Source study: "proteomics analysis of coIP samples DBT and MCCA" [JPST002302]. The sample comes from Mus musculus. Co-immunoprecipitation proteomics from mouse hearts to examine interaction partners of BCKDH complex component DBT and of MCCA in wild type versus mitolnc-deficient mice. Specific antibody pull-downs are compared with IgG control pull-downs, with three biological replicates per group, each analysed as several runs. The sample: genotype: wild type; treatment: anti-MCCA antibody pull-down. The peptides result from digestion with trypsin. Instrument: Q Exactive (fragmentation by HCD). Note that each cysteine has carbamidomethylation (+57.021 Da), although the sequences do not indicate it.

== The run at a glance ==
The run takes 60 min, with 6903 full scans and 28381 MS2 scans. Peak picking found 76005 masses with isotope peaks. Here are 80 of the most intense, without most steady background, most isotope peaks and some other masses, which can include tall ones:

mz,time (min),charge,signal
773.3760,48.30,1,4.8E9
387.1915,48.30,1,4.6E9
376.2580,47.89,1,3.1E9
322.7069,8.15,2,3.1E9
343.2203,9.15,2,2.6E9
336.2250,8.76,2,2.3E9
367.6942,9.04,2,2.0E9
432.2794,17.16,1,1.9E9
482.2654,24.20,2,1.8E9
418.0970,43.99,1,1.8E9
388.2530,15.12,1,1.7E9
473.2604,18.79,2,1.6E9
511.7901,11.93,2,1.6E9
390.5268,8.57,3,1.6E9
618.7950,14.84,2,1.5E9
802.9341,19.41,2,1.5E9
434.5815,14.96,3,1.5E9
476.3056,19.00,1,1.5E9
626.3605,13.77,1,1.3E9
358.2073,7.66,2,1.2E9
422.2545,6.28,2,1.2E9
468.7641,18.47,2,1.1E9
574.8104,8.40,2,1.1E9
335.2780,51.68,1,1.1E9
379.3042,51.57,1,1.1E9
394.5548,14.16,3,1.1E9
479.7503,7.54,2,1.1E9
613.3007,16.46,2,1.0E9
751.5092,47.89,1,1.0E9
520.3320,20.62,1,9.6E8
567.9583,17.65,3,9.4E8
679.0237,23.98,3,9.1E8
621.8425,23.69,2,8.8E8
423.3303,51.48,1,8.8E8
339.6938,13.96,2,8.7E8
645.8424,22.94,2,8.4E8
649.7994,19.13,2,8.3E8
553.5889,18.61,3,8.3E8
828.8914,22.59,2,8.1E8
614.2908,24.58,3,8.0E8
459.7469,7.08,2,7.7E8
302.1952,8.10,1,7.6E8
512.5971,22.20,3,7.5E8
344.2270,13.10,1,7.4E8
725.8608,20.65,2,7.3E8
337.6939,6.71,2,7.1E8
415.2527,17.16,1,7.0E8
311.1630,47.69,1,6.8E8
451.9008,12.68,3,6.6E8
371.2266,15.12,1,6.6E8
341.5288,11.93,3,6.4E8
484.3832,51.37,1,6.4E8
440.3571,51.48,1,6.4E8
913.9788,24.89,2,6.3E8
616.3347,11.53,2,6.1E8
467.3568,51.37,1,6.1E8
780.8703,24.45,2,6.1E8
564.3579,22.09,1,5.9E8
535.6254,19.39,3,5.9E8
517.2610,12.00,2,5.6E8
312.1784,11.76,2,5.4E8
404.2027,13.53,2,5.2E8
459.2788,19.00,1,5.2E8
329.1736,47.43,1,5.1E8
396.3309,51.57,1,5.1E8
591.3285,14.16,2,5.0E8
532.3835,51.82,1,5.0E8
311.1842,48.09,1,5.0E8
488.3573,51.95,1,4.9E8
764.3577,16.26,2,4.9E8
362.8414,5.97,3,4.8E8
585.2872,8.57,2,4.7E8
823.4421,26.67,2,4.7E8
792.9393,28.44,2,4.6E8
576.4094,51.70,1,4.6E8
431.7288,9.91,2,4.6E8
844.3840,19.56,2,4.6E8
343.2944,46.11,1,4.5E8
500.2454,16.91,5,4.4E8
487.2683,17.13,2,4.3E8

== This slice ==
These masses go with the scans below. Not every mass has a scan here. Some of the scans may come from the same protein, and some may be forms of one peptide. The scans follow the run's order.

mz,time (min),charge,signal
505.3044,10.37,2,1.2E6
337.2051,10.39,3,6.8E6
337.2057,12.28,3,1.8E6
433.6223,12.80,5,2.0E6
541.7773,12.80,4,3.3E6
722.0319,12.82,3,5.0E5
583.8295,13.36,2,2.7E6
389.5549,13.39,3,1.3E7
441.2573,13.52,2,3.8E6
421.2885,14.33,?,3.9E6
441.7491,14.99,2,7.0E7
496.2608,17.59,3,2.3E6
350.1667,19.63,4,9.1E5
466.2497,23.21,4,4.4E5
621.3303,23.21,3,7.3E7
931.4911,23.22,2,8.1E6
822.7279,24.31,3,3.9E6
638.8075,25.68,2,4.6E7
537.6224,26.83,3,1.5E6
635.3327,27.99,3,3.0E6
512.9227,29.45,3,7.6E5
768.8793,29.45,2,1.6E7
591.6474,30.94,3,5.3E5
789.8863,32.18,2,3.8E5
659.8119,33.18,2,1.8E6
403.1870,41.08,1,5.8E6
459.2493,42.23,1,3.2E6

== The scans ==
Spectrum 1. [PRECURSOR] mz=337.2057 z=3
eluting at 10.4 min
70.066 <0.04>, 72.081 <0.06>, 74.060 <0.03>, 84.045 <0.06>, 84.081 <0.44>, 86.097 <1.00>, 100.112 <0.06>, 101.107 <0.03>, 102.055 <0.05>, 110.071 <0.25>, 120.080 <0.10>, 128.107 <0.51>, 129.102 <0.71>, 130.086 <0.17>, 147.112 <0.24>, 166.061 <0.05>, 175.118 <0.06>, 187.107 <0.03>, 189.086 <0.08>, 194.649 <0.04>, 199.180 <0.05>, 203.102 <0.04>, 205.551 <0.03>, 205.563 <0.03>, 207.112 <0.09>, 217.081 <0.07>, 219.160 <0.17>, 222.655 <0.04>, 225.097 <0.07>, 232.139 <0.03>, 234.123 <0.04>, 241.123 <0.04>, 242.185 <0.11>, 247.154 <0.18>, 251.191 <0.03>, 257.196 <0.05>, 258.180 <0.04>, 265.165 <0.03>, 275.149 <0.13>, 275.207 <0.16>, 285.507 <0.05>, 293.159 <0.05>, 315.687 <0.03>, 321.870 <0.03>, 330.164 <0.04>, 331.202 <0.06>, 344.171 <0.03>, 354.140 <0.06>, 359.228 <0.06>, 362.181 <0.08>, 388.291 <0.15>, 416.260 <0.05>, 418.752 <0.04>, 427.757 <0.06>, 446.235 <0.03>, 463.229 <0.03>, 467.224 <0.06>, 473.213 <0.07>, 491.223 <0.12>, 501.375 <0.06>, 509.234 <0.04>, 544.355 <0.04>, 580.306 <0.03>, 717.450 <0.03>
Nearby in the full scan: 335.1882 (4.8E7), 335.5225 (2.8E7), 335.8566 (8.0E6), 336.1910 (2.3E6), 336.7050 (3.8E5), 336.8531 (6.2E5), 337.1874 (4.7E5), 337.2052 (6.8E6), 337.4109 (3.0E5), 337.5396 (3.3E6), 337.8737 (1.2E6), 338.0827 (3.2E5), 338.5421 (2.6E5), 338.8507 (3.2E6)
Top candidate: [Acetyl]-IHSEILKK
Chance of being right: 0.90
What each peak is:
74.060	y1 2+
84.045	imm(E-H2O)
84.081	imm(K-NH3)
86.097	imm(L/I)
101.107	imm(K)
102.055	imm(E)
110.071	imm(H)
128.107	a1
129.102	y1-H2O
130.086	y1-NH3
147.112	y1
189.086	SE-CO internal
194.649	y3 2+
217.081	SE internal
225.097	HS internal
242.185	LK internal
251.191	y4 2+
257.196	y2-H2O
258.180	y2-NH3
265.165	a2
275.149	b2-H2O
275.207	y2
285.507	y7 3+
293.159	b2
330.164	SEI internal
331.202	precursor-H2O 3+
354.140	HSE internal
359.228	y6 2+
362.181	b3-H2O
388.291	y3
418.752	y7-H2O 2+
427.757	y7 2+
467.224	HSEI internal
491.223	b4-H2O
501.375	y4
509.234	b4
717.450	y6

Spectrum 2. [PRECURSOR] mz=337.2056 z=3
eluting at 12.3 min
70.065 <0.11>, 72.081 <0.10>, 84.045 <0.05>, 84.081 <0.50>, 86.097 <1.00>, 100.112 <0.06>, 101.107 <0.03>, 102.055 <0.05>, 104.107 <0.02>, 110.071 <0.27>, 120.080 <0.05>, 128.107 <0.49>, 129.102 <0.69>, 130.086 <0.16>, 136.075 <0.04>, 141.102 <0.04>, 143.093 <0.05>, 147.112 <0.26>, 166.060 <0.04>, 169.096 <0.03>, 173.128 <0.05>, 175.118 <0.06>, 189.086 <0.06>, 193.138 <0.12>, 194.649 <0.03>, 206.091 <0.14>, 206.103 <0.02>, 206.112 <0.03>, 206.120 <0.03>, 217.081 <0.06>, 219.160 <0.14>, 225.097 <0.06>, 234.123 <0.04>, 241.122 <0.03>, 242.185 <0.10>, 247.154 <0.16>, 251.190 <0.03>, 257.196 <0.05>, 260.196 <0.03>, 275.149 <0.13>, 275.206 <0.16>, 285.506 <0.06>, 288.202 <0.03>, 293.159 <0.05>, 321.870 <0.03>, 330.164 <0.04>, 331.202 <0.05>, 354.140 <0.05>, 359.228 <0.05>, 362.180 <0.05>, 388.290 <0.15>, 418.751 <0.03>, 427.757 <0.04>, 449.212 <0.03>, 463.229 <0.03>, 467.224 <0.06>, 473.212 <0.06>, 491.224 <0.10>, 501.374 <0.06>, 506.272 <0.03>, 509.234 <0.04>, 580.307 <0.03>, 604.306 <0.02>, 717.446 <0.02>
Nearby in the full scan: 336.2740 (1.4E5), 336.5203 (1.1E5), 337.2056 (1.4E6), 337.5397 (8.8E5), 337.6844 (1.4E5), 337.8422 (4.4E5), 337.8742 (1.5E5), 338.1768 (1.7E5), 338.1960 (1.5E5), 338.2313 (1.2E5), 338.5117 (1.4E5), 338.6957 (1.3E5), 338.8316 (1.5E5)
The same precursor as scan 1, but 2 min later. The peaks in common include scan 1's y3, y3 2+, y4, y4 2+, y6, y6 2+, y7 2+ and y7 3+.
Top candidate: [Acetyl]-IHSEILKK
Chance of being right: 0.90
What each peak is:
84.045	imm(E-H2O)
84.081	imm(K-NH3)
86.097	imm(L/I)
101.107	imm(K)
102.055	imm(E)
110.071	imm(H)
128.107	a1
129.102	y1-H2O
130.086	y1-NH3
147.112	y1
189.086	SE-CO internal
194.649	y3 2+
217.081	SE internal
225.097	HS internal
242.185	LK internal
251.190	y4 2+
257.196	y2-H2O
275.149	b2-H2O
275.206	y2
285.506	y7 3+
293.159	b2
330.164	SEI internal
331.202	precursor-H2O 3+
354.140	HSE internal
359.228	y6 2+
362.180	b3-H2O
388.290	y3
418.751	y7-H2O 2+
427.757	y7 2+
467.224	HSEI internal
491.224	b4-H2O
501.374	y4
509.234	b4
604.306	b5-H2O
717.446	y6

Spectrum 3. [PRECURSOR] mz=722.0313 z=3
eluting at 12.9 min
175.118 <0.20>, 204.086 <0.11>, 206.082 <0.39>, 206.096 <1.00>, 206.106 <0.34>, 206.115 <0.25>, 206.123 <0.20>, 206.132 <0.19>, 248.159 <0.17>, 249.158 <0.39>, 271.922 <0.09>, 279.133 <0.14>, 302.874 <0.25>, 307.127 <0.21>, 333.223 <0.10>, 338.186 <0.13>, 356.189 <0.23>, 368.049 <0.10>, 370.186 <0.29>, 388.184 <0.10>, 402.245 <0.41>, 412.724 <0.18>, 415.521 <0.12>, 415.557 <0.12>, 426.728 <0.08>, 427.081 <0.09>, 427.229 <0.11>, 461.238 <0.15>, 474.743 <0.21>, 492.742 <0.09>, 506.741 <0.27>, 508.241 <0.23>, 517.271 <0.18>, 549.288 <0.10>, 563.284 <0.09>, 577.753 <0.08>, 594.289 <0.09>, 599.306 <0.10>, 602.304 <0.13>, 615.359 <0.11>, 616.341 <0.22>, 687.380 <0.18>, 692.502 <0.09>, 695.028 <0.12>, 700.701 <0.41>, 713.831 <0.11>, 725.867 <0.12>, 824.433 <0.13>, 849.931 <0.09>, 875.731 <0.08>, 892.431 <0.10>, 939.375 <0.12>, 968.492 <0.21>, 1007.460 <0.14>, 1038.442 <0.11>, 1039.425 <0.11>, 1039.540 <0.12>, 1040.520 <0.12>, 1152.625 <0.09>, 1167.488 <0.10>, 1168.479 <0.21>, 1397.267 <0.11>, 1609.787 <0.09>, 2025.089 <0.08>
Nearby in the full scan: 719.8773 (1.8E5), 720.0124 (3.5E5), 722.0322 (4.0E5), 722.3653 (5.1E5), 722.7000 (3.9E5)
Top candidate: RINM[Oxidation]AHLCIAGSHAVN[Deamidated]GVAR
Chance of being right: 0.99
What each peak is:
175.118	y1
370.186	b6 2+
402.245	y4
412.724	y8 2+
426.728	b7 2+
506.741	b8 2+
517.271	y5
563.284	b9 2+
594.289	y17 3+
599.306	y6-NH3
602.304	b5
616.341	y6
687.380	y7
700.701	precursor-CH4SO 3+
824.433	y8
968.492	y10
1039.540	y11
1152.625	y12

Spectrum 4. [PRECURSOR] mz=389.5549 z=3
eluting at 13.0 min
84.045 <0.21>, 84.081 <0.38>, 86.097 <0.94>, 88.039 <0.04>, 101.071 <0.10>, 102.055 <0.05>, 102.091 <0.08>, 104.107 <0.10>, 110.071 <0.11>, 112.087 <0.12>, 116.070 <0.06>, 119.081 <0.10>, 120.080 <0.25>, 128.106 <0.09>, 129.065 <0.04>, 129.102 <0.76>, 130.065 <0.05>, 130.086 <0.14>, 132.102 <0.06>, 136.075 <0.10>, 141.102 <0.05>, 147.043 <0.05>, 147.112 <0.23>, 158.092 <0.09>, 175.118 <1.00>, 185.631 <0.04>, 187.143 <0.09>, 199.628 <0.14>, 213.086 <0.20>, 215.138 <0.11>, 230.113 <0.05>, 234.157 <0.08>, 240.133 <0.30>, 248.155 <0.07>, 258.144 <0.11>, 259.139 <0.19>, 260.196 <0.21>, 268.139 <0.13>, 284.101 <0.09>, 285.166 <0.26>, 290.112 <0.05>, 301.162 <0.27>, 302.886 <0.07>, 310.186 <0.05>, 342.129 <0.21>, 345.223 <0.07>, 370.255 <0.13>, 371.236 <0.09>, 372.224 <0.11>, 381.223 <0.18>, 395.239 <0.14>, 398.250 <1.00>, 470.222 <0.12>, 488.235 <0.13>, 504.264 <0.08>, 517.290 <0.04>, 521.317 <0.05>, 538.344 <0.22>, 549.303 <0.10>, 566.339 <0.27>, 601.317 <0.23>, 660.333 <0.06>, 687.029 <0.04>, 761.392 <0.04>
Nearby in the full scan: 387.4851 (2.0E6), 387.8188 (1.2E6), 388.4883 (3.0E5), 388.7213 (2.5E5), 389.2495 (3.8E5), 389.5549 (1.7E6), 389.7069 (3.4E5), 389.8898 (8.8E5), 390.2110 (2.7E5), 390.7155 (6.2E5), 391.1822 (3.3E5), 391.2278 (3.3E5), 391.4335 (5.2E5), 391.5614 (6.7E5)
Top candidate: QRLPAPDEKI
Chance of being right: 0.99
What each peak is:
84.045	imm(E-H2O)
84.081	imm(K-NH3)
86.097	imm(L/I)
88.039	imm(D)
101.071	a1
102.055	imm(E)
112.087	imm(R-NH3)
132.102	y1
199.628	b3 2+
248.155	b4 2+
260.196	y2
268.139	b2-NH3
285.166	b2
301.162	y5 2+
342.129	PDE internal
370.255	a3
381.223	b3-NH3
398.250	b3
470.222	PDEK internal
504.264	y4
538.344	a5
566.339	b5
601.317	y5
761.392	b7-NH3

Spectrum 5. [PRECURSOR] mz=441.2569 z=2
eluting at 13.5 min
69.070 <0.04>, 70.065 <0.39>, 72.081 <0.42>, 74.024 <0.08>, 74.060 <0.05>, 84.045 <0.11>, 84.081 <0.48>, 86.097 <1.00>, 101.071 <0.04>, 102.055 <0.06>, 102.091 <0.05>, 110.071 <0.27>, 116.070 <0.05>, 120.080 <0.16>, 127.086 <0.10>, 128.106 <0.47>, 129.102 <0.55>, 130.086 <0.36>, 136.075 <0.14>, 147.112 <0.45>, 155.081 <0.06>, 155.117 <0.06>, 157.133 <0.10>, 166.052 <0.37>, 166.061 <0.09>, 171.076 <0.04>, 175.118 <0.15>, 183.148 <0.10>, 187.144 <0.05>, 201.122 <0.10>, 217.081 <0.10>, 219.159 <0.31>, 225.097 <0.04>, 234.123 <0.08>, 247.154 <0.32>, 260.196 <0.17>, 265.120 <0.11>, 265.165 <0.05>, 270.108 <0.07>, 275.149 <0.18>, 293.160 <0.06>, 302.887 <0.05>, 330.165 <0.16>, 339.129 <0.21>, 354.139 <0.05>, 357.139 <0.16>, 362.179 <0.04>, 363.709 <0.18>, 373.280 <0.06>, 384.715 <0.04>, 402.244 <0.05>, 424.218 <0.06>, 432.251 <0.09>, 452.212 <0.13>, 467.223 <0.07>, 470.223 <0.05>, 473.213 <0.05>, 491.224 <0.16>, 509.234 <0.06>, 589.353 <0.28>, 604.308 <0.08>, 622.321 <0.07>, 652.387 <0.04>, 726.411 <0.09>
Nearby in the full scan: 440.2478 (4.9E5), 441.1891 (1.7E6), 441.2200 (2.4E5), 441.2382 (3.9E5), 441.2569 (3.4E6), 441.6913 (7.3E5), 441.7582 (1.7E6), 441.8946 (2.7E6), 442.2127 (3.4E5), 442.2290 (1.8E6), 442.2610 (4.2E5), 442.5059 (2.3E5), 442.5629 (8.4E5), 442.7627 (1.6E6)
Relative to scan 2, the neutral mass is about 128.10 Da lighter. Shared peaks include scan 2's b2, b4 and y1. Shifted by that mass, divided by the ion's charge: that scan's y3 to 260.196 (y2 here), y4 to 373.280 (y3 here), y6 to 589.353 (y5 here), y7 2+ to 363.709 (y6 2+ here).
Top candidate: [Acetyl]-IHSEILK
Chance of being right: 0.90
What each peak is:
84.045	imm(E-H2O)
84.081	imm(K-NH3)
86.097	imm(L/I)
102.055	imm(E)
110.071	imm(H)
128.106	a1
129.102	y1-H2O
130.086	y1-NH3
147.112	y1
217.081	SE internal
225.097	HS internal
260.196	y2
265.165	a2
275.149	b2-H2O
293.160	b2
330.165	SEI internal
354.139	HSE internal
362.179	b3-H2O
363.709	y6 2+
373.280	y3
432.251	precursor-H2O 2+
467.223	HSEI internal
491.224	b4-H2O
509.234	b4
589.353	y5
604.308	b5-H2O
622.321	b5
726.411	y6

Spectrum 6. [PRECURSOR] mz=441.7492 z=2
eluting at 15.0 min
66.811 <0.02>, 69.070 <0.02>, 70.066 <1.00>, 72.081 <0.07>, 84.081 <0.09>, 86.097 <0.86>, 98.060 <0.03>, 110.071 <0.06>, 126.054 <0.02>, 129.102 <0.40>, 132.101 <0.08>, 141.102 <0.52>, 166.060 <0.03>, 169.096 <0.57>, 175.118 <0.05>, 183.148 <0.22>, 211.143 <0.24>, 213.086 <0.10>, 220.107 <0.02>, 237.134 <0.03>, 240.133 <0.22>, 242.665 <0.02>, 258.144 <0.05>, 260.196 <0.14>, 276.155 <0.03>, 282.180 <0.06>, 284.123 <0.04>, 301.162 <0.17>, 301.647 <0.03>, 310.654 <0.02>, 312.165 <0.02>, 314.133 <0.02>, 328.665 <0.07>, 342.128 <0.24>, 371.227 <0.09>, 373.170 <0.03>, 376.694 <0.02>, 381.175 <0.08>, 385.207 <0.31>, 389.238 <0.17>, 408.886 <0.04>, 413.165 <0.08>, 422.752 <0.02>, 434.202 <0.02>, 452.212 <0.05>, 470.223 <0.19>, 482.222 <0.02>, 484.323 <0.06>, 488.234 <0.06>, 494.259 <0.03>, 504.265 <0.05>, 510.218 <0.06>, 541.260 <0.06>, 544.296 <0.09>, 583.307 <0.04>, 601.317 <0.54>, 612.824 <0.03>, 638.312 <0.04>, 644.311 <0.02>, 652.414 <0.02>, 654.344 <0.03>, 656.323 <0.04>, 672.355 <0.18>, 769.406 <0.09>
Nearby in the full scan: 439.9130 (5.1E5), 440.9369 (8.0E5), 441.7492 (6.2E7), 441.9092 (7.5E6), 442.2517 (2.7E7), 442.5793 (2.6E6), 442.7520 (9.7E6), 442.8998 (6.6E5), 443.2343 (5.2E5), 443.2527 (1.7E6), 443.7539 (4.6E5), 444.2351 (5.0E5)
Compared with scan 4, this peptide measures about 284.16 Da lighter. Recurring here: scan 4's y1, y2, y4, y5 and y5 2+. Shifted by that mass: that scan's b5 to 282.180 (b3 here).
Top candidate: LPAPDEKI
Chance of being right: 0.99
What each peak is:
70.066	imm(P)
84.081	imm(K-NH3)
86.097	imm(L/I)
132.101	y1
141.102	PA-CO internal
169.096	PA internal
183.148	a2
211.143	b2
213.086	PD internal
240.133	EK-H2O internal
258.144	EK internal
260.196	y2
282.180	b3
284.123	APD internal
301.162	y5 2+
342.128	PDE internal
371.227	y3-H2O
373.170	DEK internal
376.694	y7-NH3 2+
381.175	PAPD internal
385.207	y7 2+
389.238	y3
413.165	APDE internal
470.223	PDEK internal
494.259	b5
504.265	y4
510.218	PAPDE internal
583.307	y5-H2O
601.317	y5
638.312	PAPDEK internal
654.344	y6-H2O
672.355	y6
769.406	y7

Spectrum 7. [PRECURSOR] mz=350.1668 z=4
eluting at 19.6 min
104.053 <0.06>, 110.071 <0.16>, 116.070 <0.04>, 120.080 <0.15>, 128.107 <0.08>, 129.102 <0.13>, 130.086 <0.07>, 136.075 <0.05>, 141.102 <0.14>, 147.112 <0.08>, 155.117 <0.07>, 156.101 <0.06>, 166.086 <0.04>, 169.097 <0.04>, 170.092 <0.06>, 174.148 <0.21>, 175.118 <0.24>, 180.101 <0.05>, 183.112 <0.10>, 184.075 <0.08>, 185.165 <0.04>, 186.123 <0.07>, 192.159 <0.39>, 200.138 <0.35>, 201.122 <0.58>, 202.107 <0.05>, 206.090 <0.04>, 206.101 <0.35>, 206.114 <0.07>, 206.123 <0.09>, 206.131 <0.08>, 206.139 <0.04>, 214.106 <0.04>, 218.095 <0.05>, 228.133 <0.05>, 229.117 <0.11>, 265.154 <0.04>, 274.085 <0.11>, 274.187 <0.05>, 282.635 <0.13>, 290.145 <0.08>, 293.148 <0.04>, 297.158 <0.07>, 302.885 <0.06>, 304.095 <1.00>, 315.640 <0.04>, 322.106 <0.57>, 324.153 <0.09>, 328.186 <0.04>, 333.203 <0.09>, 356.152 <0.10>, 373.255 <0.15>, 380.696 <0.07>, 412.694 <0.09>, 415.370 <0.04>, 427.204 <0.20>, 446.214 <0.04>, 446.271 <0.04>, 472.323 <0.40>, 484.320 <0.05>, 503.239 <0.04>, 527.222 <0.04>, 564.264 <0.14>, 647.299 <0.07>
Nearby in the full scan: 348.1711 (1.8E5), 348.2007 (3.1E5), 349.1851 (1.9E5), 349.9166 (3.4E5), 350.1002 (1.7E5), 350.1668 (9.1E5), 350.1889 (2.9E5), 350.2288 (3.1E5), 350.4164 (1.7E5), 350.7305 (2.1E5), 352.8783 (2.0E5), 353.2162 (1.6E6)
Top candidate: DIVNMLM[Oxidation]HHDR selected as M+1
Chance of being right: 0.98
What each peak is:
104.053	imm(M)
110.071	imm(H)
175.118	y1
201.122	a2
214.106	y3 2+
229.117	b2
282.635	y4 2+
290.145	y2
324.153	y5-CH4SO 2+
328.186	b3
356.152	y5 2+
380.696	y6-CH4SO 2+
412.694	y6 2+
427.204	y3
564.264	y4
647.299	y5-CH4SO

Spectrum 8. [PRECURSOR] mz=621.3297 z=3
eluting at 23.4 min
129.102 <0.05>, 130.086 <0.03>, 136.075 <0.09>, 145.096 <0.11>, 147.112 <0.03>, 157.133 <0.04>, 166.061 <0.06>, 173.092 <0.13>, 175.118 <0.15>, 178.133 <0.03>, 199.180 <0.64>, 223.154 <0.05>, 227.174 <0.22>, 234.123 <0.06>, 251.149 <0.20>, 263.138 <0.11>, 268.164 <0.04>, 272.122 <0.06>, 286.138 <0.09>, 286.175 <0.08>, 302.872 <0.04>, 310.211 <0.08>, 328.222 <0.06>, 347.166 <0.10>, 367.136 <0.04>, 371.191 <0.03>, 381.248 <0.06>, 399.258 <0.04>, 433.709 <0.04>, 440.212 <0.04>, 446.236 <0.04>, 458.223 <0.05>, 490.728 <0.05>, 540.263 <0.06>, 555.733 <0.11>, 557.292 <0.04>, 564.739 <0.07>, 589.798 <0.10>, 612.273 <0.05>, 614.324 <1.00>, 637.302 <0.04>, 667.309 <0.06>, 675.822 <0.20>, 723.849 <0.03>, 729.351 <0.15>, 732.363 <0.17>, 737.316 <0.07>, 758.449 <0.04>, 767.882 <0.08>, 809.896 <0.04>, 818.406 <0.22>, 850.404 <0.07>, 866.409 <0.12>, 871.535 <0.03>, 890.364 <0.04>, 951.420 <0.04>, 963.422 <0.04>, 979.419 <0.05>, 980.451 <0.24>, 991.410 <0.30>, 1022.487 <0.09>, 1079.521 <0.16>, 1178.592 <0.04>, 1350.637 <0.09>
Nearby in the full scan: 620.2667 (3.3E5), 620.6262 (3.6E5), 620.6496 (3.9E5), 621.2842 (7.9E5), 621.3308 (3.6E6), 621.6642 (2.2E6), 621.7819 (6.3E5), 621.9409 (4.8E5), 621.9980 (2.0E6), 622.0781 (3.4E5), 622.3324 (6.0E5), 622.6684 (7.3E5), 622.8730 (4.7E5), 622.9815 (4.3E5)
Top candidate: LITAIGDVVNHDPAVGDR
Chance of being right: 0.99
What each peak is:
145.096	TA-CO internal
173.092	TA internal
175.118	y1
199.180	a2
227.174	b2
268.164	PAV internal
272.122	GDV internal
286.138	IGD internal
286.175	ITA internal
310.211	b3-H2O
328.222	b3
347.166	y3
367.136	NHD internal
371.191	GDVV internal
381.248	b4-H2O
399.258	b4
433.709	y8 2+
440.212	PAVGD internal
446.236	y4
490.728	y9 2+
540.263	y10 2+
589.798	y11 2+
614.324	y6
667.309	y13-NH3 2+
675.822	y13 2+
723.849	y14-NH3 2+
729.351	y7
732.363	y14 2+
767.882	y15 2+
809.896	y16-NH3 2+
818.406	y16 2+
866.409	y8
963.422	y9-NH3
980.451	y9
1079.521	y10
1178.592	y11
1350.637	y13

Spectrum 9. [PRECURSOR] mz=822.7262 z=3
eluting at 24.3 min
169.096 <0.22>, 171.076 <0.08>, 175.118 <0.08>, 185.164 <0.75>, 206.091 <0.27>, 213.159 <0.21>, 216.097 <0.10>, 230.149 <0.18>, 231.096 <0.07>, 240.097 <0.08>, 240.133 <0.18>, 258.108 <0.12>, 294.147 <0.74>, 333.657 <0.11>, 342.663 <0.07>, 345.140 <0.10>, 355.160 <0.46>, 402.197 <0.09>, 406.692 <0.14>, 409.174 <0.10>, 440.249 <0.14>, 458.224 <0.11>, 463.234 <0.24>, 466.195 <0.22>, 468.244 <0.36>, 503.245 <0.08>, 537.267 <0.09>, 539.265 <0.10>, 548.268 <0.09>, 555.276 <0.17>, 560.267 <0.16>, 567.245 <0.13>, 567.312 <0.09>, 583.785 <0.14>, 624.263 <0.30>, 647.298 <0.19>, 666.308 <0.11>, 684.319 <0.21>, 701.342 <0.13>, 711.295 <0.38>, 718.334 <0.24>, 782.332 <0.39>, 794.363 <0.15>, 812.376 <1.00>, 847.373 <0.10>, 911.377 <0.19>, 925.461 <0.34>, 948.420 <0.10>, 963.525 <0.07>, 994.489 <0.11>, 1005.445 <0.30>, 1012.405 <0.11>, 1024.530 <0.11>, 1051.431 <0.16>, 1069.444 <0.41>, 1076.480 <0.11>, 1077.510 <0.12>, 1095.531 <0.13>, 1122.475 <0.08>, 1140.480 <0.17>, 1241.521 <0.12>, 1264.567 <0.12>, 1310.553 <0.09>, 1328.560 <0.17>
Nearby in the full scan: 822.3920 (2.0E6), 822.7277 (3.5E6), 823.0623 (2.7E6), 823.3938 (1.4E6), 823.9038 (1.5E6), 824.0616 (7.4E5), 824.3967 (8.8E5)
Top candidate: VIPAADLSEQISTAGTEASGTGN[Deamidated]M[Oxidation]K selected as M+1
Chance of being right: 0.90
What each peak is:
185.164	a2
213.159	b2
216.097	ASG internal
230.149	y2-CH4SO
240.133	PAA internal
258.108	AAD internal
294.147	y2
345.140	SEQ internal
355.160	PAAD internal
402.197	y4-CH4SO
409.174	y3
458.224	LSEQ internal
466.195	y4
468.244	PAADL internal
503.245	y5-CH4SO
555.276	PAADLS internal
560.267	y6-CH4SO
567.245	y5
567.312	b6
624.263	y6
647.298	y7-CH4SO
711.295	y7
718.334	y8-CH4SO
782.332	y8
847.373	y9-CH4SO
911.377	y9
948.420	y10-CH4SO
1005.445	y11-CH4SO
1024.530	b10
1051.431	y11-H2O
1069.444	y11
1076.480	y12-CH4SO
1122.475	y12-H2O
1140.480	y12
1241.521	y13
1264.567	y14-CH4SO
1310.553	y14-H2O
1328.560	y14

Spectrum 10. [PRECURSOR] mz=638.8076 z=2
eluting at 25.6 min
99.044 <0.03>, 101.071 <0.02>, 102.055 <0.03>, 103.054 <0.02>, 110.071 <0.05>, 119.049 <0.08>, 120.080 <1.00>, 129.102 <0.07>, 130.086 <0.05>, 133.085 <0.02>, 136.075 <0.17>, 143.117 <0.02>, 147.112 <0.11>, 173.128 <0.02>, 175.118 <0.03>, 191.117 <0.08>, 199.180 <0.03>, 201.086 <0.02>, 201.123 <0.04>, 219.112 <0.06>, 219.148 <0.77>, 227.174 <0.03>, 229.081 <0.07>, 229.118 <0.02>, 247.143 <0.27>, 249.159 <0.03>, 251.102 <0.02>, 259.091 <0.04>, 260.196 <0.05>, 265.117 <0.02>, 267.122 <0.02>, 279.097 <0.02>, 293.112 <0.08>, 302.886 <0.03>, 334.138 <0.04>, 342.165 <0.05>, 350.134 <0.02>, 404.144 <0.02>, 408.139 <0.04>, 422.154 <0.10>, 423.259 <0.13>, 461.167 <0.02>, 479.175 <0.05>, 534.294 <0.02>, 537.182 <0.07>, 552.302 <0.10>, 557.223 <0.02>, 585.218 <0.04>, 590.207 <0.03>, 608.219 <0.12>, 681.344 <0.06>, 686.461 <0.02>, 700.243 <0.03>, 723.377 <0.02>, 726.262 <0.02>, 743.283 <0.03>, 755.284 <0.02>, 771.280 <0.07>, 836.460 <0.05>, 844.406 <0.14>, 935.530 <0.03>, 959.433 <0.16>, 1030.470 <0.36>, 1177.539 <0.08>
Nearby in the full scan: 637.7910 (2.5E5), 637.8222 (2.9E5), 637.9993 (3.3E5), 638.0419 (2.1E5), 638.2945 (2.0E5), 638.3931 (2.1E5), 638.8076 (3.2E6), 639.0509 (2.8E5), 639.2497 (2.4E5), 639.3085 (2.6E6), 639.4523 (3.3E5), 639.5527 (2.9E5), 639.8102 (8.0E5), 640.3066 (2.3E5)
Top candidate: VFADYEEYIK
Chance of being right: 0.99
What each peak is:
102.055	imm(E)
120.080	imm(F)
129.102	y1-H2O
130.086	y1-NH3
136.075	imm(Y)
147.112	y1
191.117	FA-CO internal
219.112	FA internal
219.148	a2
247.143	b2
251.102	DY-CO internal
259.091	EE internal
260.196	y2
265.117	YE-CO internal
279.097	DY internal
293.112	YE internal
334.138	FAD internal
350.134	ADY internal
404.144	YEE-H2O internal
408.139	DYE internal
422.154	YEE internal
423.259	y3
479.175	ADYE internal
534.294	y4-H2O
537.182	DYEE internal
552.302	y4
585.218	YEEY internal
681.344	y5
844.406	y6
959.433	y7
1030.470	y8
1177.539	y9

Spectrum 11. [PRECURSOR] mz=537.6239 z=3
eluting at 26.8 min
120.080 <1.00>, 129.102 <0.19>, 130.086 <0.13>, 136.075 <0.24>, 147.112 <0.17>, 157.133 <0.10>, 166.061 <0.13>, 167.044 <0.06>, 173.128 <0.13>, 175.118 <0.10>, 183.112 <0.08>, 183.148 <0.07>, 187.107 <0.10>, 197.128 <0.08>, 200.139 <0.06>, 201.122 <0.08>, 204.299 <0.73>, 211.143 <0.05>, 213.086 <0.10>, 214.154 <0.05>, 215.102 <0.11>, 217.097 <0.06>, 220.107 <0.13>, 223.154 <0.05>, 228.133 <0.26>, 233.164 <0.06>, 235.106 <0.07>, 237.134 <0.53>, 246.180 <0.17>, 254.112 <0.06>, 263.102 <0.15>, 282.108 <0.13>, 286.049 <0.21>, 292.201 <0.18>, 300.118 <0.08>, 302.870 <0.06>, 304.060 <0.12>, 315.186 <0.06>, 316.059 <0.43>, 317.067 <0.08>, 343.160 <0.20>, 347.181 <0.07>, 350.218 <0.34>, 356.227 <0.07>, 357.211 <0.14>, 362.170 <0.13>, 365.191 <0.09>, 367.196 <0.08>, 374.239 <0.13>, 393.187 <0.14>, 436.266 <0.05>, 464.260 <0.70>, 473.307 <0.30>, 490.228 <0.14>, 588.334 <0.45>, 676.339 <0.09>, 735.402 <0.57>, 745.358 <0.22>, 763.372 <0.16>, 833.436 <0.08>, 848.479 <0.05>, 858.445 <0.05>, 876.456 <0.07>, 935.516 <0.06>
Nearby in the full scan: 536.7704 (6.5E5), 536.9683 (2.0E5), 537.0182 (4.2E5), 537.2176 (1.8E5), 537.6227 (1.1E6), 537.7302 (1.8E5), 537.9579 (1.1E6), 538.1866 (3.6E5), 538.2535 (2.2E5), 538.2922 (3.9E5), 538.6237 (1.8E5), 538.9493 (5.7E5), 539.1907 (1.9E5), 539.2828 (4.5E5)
Top candidate: VHINPN[Deamidated]SLFDVQVK
Chance of being right: 0.95
What each peak is:
120.080	imm(F)
129.102	y1-H2O
130.086	y1-NH3
147.112	y1
173.128	SL-CO internal
183.112	SL-H2O internal
187.107	DV-CO internal
200.139	IN-CO internal
201.122	SL internal
213.086	PN[Deamidated] internal
215.102	DV internal
228.133	IN internal
235.106	FD-CO internal
237.134	b2
246.180	y2
263.102	FD internal
282.108	PN[Deamidated]S-H2O internal
300.118	PN[Deamidated]S internal
343.160	DVQ internal
350.218	b3
356.227	y3-H2O
357.211	y3-NH3
362.170	FDV internal
365.191	HIN internal
374.239	y3
436.266	a4
464.260	b4
473.307	y4
490.228	FDVQ internal
588.334	y5
676.339	b6
735.402	y6
745.358	b7-H2O
763.372	b7
848.479	y7
858.445	b8-H2O
876.456	b8
935.516	y8

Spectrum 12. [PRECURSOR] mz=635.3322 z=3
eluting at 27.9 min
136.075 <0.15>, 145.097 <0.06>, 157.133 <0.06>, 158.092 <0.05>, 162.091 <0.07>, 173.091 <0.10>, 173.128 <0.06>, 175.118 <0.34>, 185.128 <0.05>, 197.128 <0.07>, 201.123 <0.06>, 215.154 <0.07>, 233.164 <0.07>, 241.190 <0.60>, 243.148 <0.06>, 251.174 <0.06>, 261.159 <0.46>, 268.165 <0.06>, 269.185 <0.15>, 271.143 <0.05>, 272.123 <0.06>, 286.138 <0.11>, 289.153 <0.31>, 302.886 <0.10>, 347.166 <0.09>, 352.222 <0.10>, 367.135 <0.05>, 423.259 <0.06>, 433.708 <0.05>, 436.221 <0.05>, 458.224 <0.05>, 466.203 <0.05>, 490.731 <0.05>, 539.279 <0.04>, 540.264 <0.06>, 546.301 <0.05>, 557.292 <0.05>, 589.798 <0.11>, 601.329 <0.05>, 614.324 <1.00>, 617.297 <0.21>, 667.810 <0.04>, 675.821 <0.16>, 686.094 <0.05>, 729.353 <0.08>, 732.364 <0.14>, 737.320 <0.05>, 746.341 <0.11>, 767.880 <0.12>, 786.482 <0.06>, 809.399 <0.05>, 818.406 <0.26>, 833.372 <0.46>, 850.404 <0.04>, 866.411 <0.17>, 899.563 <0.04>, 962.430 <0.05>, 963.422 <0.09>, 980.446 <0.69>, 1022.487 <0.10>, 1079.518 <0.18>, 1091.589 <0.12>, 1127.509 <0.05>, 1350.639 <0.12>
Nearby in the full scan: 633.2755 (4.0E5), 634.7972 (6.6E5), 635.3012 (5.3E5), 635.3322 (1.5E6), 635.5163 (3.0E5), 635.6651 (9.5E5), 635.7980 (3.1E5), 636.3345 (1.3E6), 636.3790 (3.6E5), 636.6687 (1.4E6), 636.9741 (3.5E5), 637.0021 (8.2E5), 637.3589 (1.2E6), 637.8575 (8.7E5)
Relative to scan 8, the neutral mass is about 42.01 Da heavier. Recurring here: that scan's y10, y10 2+, y11 2+, y13, y13 2+, y14 2+, y15 2+ and y16 2+. Shifted by that mass: scan 8's b2 to 269.185.
Top candidate: [Acetyl]-LITAIGDVVNHDPAVGDR
Chance of being right: 0.75
What each peak is:
145.097	TA-CO internal
157.133	AI-CO internal
158.092	y1-NH3
173.091	TA internal
175.118	y1
185.128	AI internal
241.190	a2
251.174	b2-H2O
268.165	PAV internal
269.185	b2
272.123	GDV internal
286.138	IGD internal
347.166	y3
352.222	b3-H2O
367.135	NHD internal
423.259	b4-H2O
433.708	y8 2+
466.203	VNHD internal
490.731	y9 2+
540.264	y10 2+
589.798	y11 2+
614.324	y6
675.821	y13 2+
729.353	y7
732.364	y14 2+
767.880	y15 2+
809.399	y16-H2O 2+
818.406	y16 2+
866.411	y8
963.422	y9-NH3
980.446	y9
1079.518	y10
1350.639	y13

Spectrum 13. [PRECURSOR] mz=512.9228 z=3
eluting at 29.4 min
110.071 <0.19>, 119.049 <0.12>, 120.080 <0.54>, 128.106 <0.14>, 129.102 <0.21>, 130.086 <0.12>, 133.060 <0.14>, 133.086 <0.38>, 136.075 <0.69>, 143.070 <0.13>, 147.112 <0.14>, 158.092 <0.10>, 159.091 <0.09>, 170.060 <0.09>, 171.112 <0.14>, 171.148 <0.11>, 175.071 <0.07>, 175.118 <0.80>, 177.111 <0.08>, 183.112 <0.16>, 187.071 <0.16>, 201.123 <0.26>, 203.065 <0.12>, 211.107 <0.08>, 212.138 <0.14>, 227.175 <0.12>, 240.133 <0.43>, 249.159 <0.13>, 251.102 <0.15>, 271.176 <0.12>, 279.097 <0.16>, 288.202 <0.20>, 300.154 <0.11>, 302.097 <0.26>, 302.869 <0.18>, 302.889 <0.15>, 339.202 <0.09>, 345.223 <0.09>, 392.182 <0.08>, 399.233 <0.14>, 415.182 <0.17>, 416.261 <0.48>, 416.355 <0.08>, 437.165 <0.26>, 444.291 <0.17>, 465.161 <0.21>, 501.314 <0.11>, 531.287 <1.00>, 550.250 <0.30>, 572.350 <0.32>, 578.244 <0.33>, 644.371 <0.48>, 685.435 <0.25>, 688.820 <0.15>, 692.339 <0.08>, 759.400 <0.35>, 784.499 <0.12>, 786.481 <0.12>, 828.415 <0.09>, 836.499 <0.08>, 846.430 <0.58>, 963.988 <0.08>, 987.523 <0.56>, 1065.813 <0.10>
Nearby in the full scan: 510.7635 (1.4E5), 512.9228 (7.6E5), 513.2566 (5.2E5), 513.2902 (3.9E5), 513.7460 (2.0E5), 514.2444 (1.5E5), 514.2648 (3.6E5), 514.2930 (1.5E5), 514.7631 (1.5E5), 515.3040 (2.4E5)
Top candidate: IGEDYISDLDQLR
Chance of being right: 0.99
What each peak is:
136.075	imm(Y)
158.092	y1-NH3
171.112	b2
175.071	SD-CO internal
175.118	y1
183.112	IS-H2O internal
187.071	GE internal
201.123	IS internal
203.065	SD internal
251.102	DY-CO internal
271.176	y2-NH3
279.097	DY internal
288.202	y2
300.154	b3
302.097	GED internal
392.182	DYI internal
399.233	y3-NH3
415.182	b4
416.261	y3
465.161	GEDY internal
531.287	y4
550.250	a5
578.244	b5
644.371	y5
759.400	y6
828.415	y7-H2O
846.430	y7

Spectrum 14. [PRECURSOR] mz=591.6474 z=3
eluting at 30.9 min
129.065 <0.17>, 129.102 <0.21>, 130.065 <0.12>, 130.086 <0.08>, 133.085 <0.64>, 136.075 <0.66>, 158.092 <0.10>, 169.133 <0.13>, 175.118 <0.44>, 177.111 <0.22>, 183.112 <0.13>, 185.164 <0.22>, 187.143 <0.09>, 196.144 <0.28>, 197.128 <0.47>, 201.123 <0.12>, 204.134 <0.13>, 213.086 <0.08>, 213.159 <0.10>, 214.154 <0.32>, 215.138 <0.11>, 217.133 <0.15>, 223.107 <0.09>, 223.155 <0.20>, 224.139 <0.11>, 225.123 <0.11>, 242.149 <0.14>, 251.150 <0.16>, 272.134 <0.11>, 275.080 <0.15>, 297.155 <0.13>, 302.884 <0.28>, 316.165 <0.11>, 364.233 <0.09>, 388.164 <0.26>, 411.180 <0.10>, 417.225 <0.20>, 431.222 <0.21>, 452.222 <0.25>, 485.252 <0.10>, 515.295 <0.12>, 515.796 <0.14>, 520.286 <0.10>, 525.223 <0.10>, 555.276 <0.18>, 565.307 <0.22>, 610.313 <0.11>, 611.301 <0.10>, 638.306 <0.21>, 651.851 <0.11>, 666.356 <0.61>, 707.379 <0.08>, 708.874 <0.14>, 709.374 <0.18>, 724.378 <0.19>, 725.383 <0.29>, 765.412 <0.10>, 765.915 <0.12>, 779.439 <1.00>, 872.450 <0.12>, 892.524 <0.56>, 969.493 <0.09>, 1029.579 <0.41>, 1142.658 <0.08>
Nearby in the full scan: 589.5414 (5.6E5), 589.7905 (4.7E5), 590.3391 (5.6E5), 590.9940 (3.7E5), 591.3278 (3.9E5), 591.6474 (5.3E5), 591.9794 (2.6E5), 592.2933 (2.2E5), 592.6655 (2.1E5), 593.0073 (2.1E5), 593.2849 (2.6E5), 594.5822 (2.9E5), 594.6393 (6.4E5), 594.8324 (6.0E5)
Top candidate: QLLN[Deamidated]CLHIITLYNR selected as M+1
Chance of being right: 0.85
What each peak is:
136.075	imm(Y)
158.092	y1-NH3
175.118	y1
187.143	IT-CO internal
197.128	IT-H2O internal
214.154	a2
215.138	IT internal
223.155	LH-CO internal
224.139	b2-H2O
225.123	b2-NH3
242.149	b2
251.150	LH internal
272.134	y2-NH3
364.233	LHI internal
411.180	CLH internal
452.222	y3
515.295	y8 2+
515.796	y8 2+ isotope
565.307	y4
651.851	y10 2+
666.356	y5
779.439	y6
892.524	y7
1029.579	y8
1142.658	y9

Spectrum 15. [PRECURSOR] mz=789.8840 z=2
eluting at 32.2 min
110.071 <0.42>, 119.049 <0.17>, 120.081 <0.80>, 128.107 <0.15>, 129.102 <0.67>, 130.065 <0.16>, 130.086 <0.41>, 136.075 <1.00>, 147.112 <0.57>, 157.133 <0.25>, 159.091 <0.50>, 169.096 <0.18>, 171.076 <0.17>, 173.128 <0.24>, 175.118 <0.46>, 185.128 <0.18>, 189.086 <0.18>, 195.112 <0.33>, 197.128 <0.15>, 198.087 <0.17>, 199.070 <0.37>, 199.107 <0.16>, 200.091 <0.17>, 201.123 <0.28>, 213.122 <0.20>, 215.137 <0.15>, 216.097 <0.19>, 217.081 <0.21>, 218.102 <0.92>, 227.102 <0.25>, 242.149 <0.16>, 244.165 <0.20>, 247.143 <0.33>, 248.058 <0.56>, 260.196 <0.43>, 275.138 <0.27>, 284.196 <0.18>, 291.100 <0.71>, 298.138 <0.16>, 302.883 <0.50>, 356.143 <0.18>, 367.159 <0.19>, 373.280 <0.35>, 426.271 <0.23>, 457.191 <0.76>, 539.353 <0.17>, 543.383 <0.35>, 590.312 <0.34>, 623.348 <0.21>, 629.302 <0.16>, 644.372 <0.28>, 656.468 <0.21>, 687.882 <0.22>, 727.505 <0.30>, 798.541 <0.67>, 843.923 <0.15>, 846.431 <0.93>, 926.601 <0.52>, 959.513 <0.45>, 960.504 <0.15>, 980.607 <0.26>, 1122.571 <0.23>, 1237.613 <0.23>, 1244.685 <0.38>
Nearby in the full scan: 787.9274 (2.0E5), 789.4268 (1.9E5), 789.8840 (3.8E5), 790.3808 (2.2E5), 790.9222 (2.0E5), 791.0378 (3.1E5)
Against scan 13, the neutral mass is about 42.01 Da heavier. The peaks in common include scan 13's y1, y5 and y7. Shifted by that mass: that scan's b2 to 213.122, b4 to 457.191.
Top candidate: [Acetyl]-IGEDYISDLDQLR
Chance of being right: 0.80
What each peak is:
128.107	a1
136.075	imm(Y)
175.118	y1
185.128	a2
195.112	b2-H2O
213.122	b2
457.191	b4
644.372	y5
846.431	y7
959.513	y8
1122.571	y9
1237.613	y10

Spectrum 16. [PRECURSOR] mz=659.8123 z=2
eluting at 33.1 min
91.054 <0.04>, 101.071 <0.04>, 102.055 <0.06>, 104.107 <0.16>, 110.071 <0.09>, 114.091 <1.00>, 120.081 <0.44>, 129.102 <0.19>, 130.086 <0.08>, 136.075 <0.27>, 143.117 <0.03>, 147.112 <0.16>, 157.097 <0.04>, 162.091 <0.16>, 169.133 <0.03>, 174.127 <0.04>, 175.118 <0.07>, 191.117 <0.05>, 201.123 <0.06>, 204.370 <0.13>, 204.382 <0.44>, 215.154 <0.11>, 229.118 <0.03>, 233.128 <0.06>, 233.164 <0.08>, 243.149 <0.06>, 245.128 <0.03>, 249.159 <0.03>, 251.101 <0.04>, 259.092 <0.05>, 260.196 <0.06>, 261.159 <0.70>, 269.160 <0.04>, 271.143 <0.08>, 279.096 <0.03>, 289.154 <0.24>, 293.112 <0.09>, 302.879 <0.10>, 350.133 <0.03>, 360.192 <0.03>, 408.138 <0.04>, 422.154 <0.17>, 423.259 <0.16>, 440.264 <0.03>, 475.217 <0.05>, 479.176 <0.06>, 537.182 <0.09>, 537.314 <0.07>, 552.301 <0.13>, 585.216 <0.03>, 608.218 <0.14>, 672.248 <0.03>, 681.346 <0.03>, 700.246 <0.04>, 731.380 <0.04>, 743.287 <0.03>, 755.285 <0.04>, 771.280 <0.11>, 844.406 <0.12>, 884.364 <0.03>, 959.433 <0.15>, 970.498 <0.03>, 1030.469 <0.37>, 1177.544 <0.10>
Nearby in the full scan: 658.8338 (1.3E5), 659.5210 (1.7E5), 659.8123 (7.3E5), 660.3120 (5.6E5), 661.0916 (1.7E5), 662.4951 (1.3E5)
Against scan 10, the neutral mass is about 42.01 Da heavier. Recurring here: that scan's y2, y3, y4, y5, y6, y7, y8 and y9. Shifted by that mass: that scan's b2 to 289.154.
Top candidate: [Acetyl]-VFADYEEYIK
Chance of being right: 0.85
What each peak is:
102.055	imm(E)
114.091	a1
120.081	imm(F)
129.102	y1-H2O
130.086	y1-NH3
136.075	imm(Y)
147.112	y1
251.101	DY-CO internal
259.092	EE internal
260.196	y2
261.159	a2
271.143	b2-H2O
279.096	DY internal
289.154	b2
293.112	YE internal
350.133	ADY internal
360.192	b3
408.138	DYE internal
422.154	YEE internal
423.259	y3
475.217	b4
479.176	ADYE internal
537.182	DYEE internal
552.301	y4
585.216	YEEY internal
681.346	y5
844.406	y6
959.433	y7
1030.469	y8
1177.544	y9

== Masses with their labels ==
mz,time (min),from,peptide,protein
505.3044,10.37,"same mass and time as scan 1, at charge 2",[Acetyl]-IHSEILKK,Pygm
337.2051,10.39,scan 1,[Acetyl]-IHSEILKK,Pygm
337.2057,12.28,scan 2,[Acetyl]-IHSEILKK,Pygm
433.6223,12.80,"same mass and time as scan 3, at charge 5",RINM[Oxidation]AHLCIAGSHAVN[Deamidated]GVAR,Pygm
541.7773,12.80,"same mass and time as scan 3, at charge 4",RINM[Oxidation]AHLCIAGSHAVN[Deamidated]GVAR,Pygm
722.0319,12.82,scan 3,RINM[Oxidation]AHLCIAGSHAVN[Deamidated]GVAR,Pygm
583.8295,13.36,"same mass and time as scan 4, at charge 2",QRLPAPDEKI,Pygm
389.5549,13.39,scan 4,QRLPAPDEKI,Pygm
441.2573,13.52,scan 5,[Acetyl]-IHSEILK,Pygm
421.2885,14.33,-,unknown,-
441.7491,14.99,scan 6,LPAPDEKI,Pygm
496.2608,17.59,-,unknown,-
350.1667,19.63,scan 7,DIVNMLM[Oxidation]HHDR selected as M+1,Pygm
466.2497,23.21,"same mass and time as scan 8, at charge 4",LITAIGDVVNHDPAVGDR,Pygm
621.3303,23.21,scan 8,LITAIGDVVNHDPAVGDR,Pygm
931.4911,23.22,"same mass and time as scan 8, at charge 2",LITAIGDVVNHDPAVGDR,Pygm
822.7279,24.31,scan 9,VIPAADLSEQISTAGTEASGTGN[Deamidated]M[Oxidation]K selected as M+1,Pygm
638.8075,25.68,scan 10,VFADYEEYIK,Pygm
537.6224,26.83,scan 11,VHINPN[Deamidated]SLFDVQVK,Pygm
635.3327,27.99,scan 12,[Acetyl]-LITAIGDVVNHDPAVGDR (uncertain),"Pygm, if the peptide is right"
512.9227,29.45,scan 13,IGEDYISDLDQLR,Pygm
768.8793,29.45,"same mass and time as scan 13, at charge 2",IGEDYISDLDQLR,Pygm
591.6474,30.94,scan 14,QLLN[Deamidated]CLHIITLYNR selected as M+1,Pygm (or a close relative)
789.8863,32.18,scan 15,[Acetyl]-IGEDYISDLDQLR (uncertain),"Pygm, if the peptide is right"
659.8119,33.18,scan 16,[Acetyl]-VFADYEEYIK,Pygm
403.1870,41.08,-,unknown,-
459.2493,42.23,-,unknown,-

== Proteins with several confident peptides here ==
- Scans 1, 2, 3, 4, 5, 6, 7, 8, 9, 10, 11, 13, 14 and 16: 12 peptides of Glycogen phosphorylase, muscle form (Pygm, Q9WUB3). These scans cover residues 439-466, 508-520, 556-569, 577-590, 623-640, 657-681, 761-771, 774-783 and 833-842 of its 842 residues. 1 of the peptides could also come from a close relative. Scans 12 and 15 may belong here too.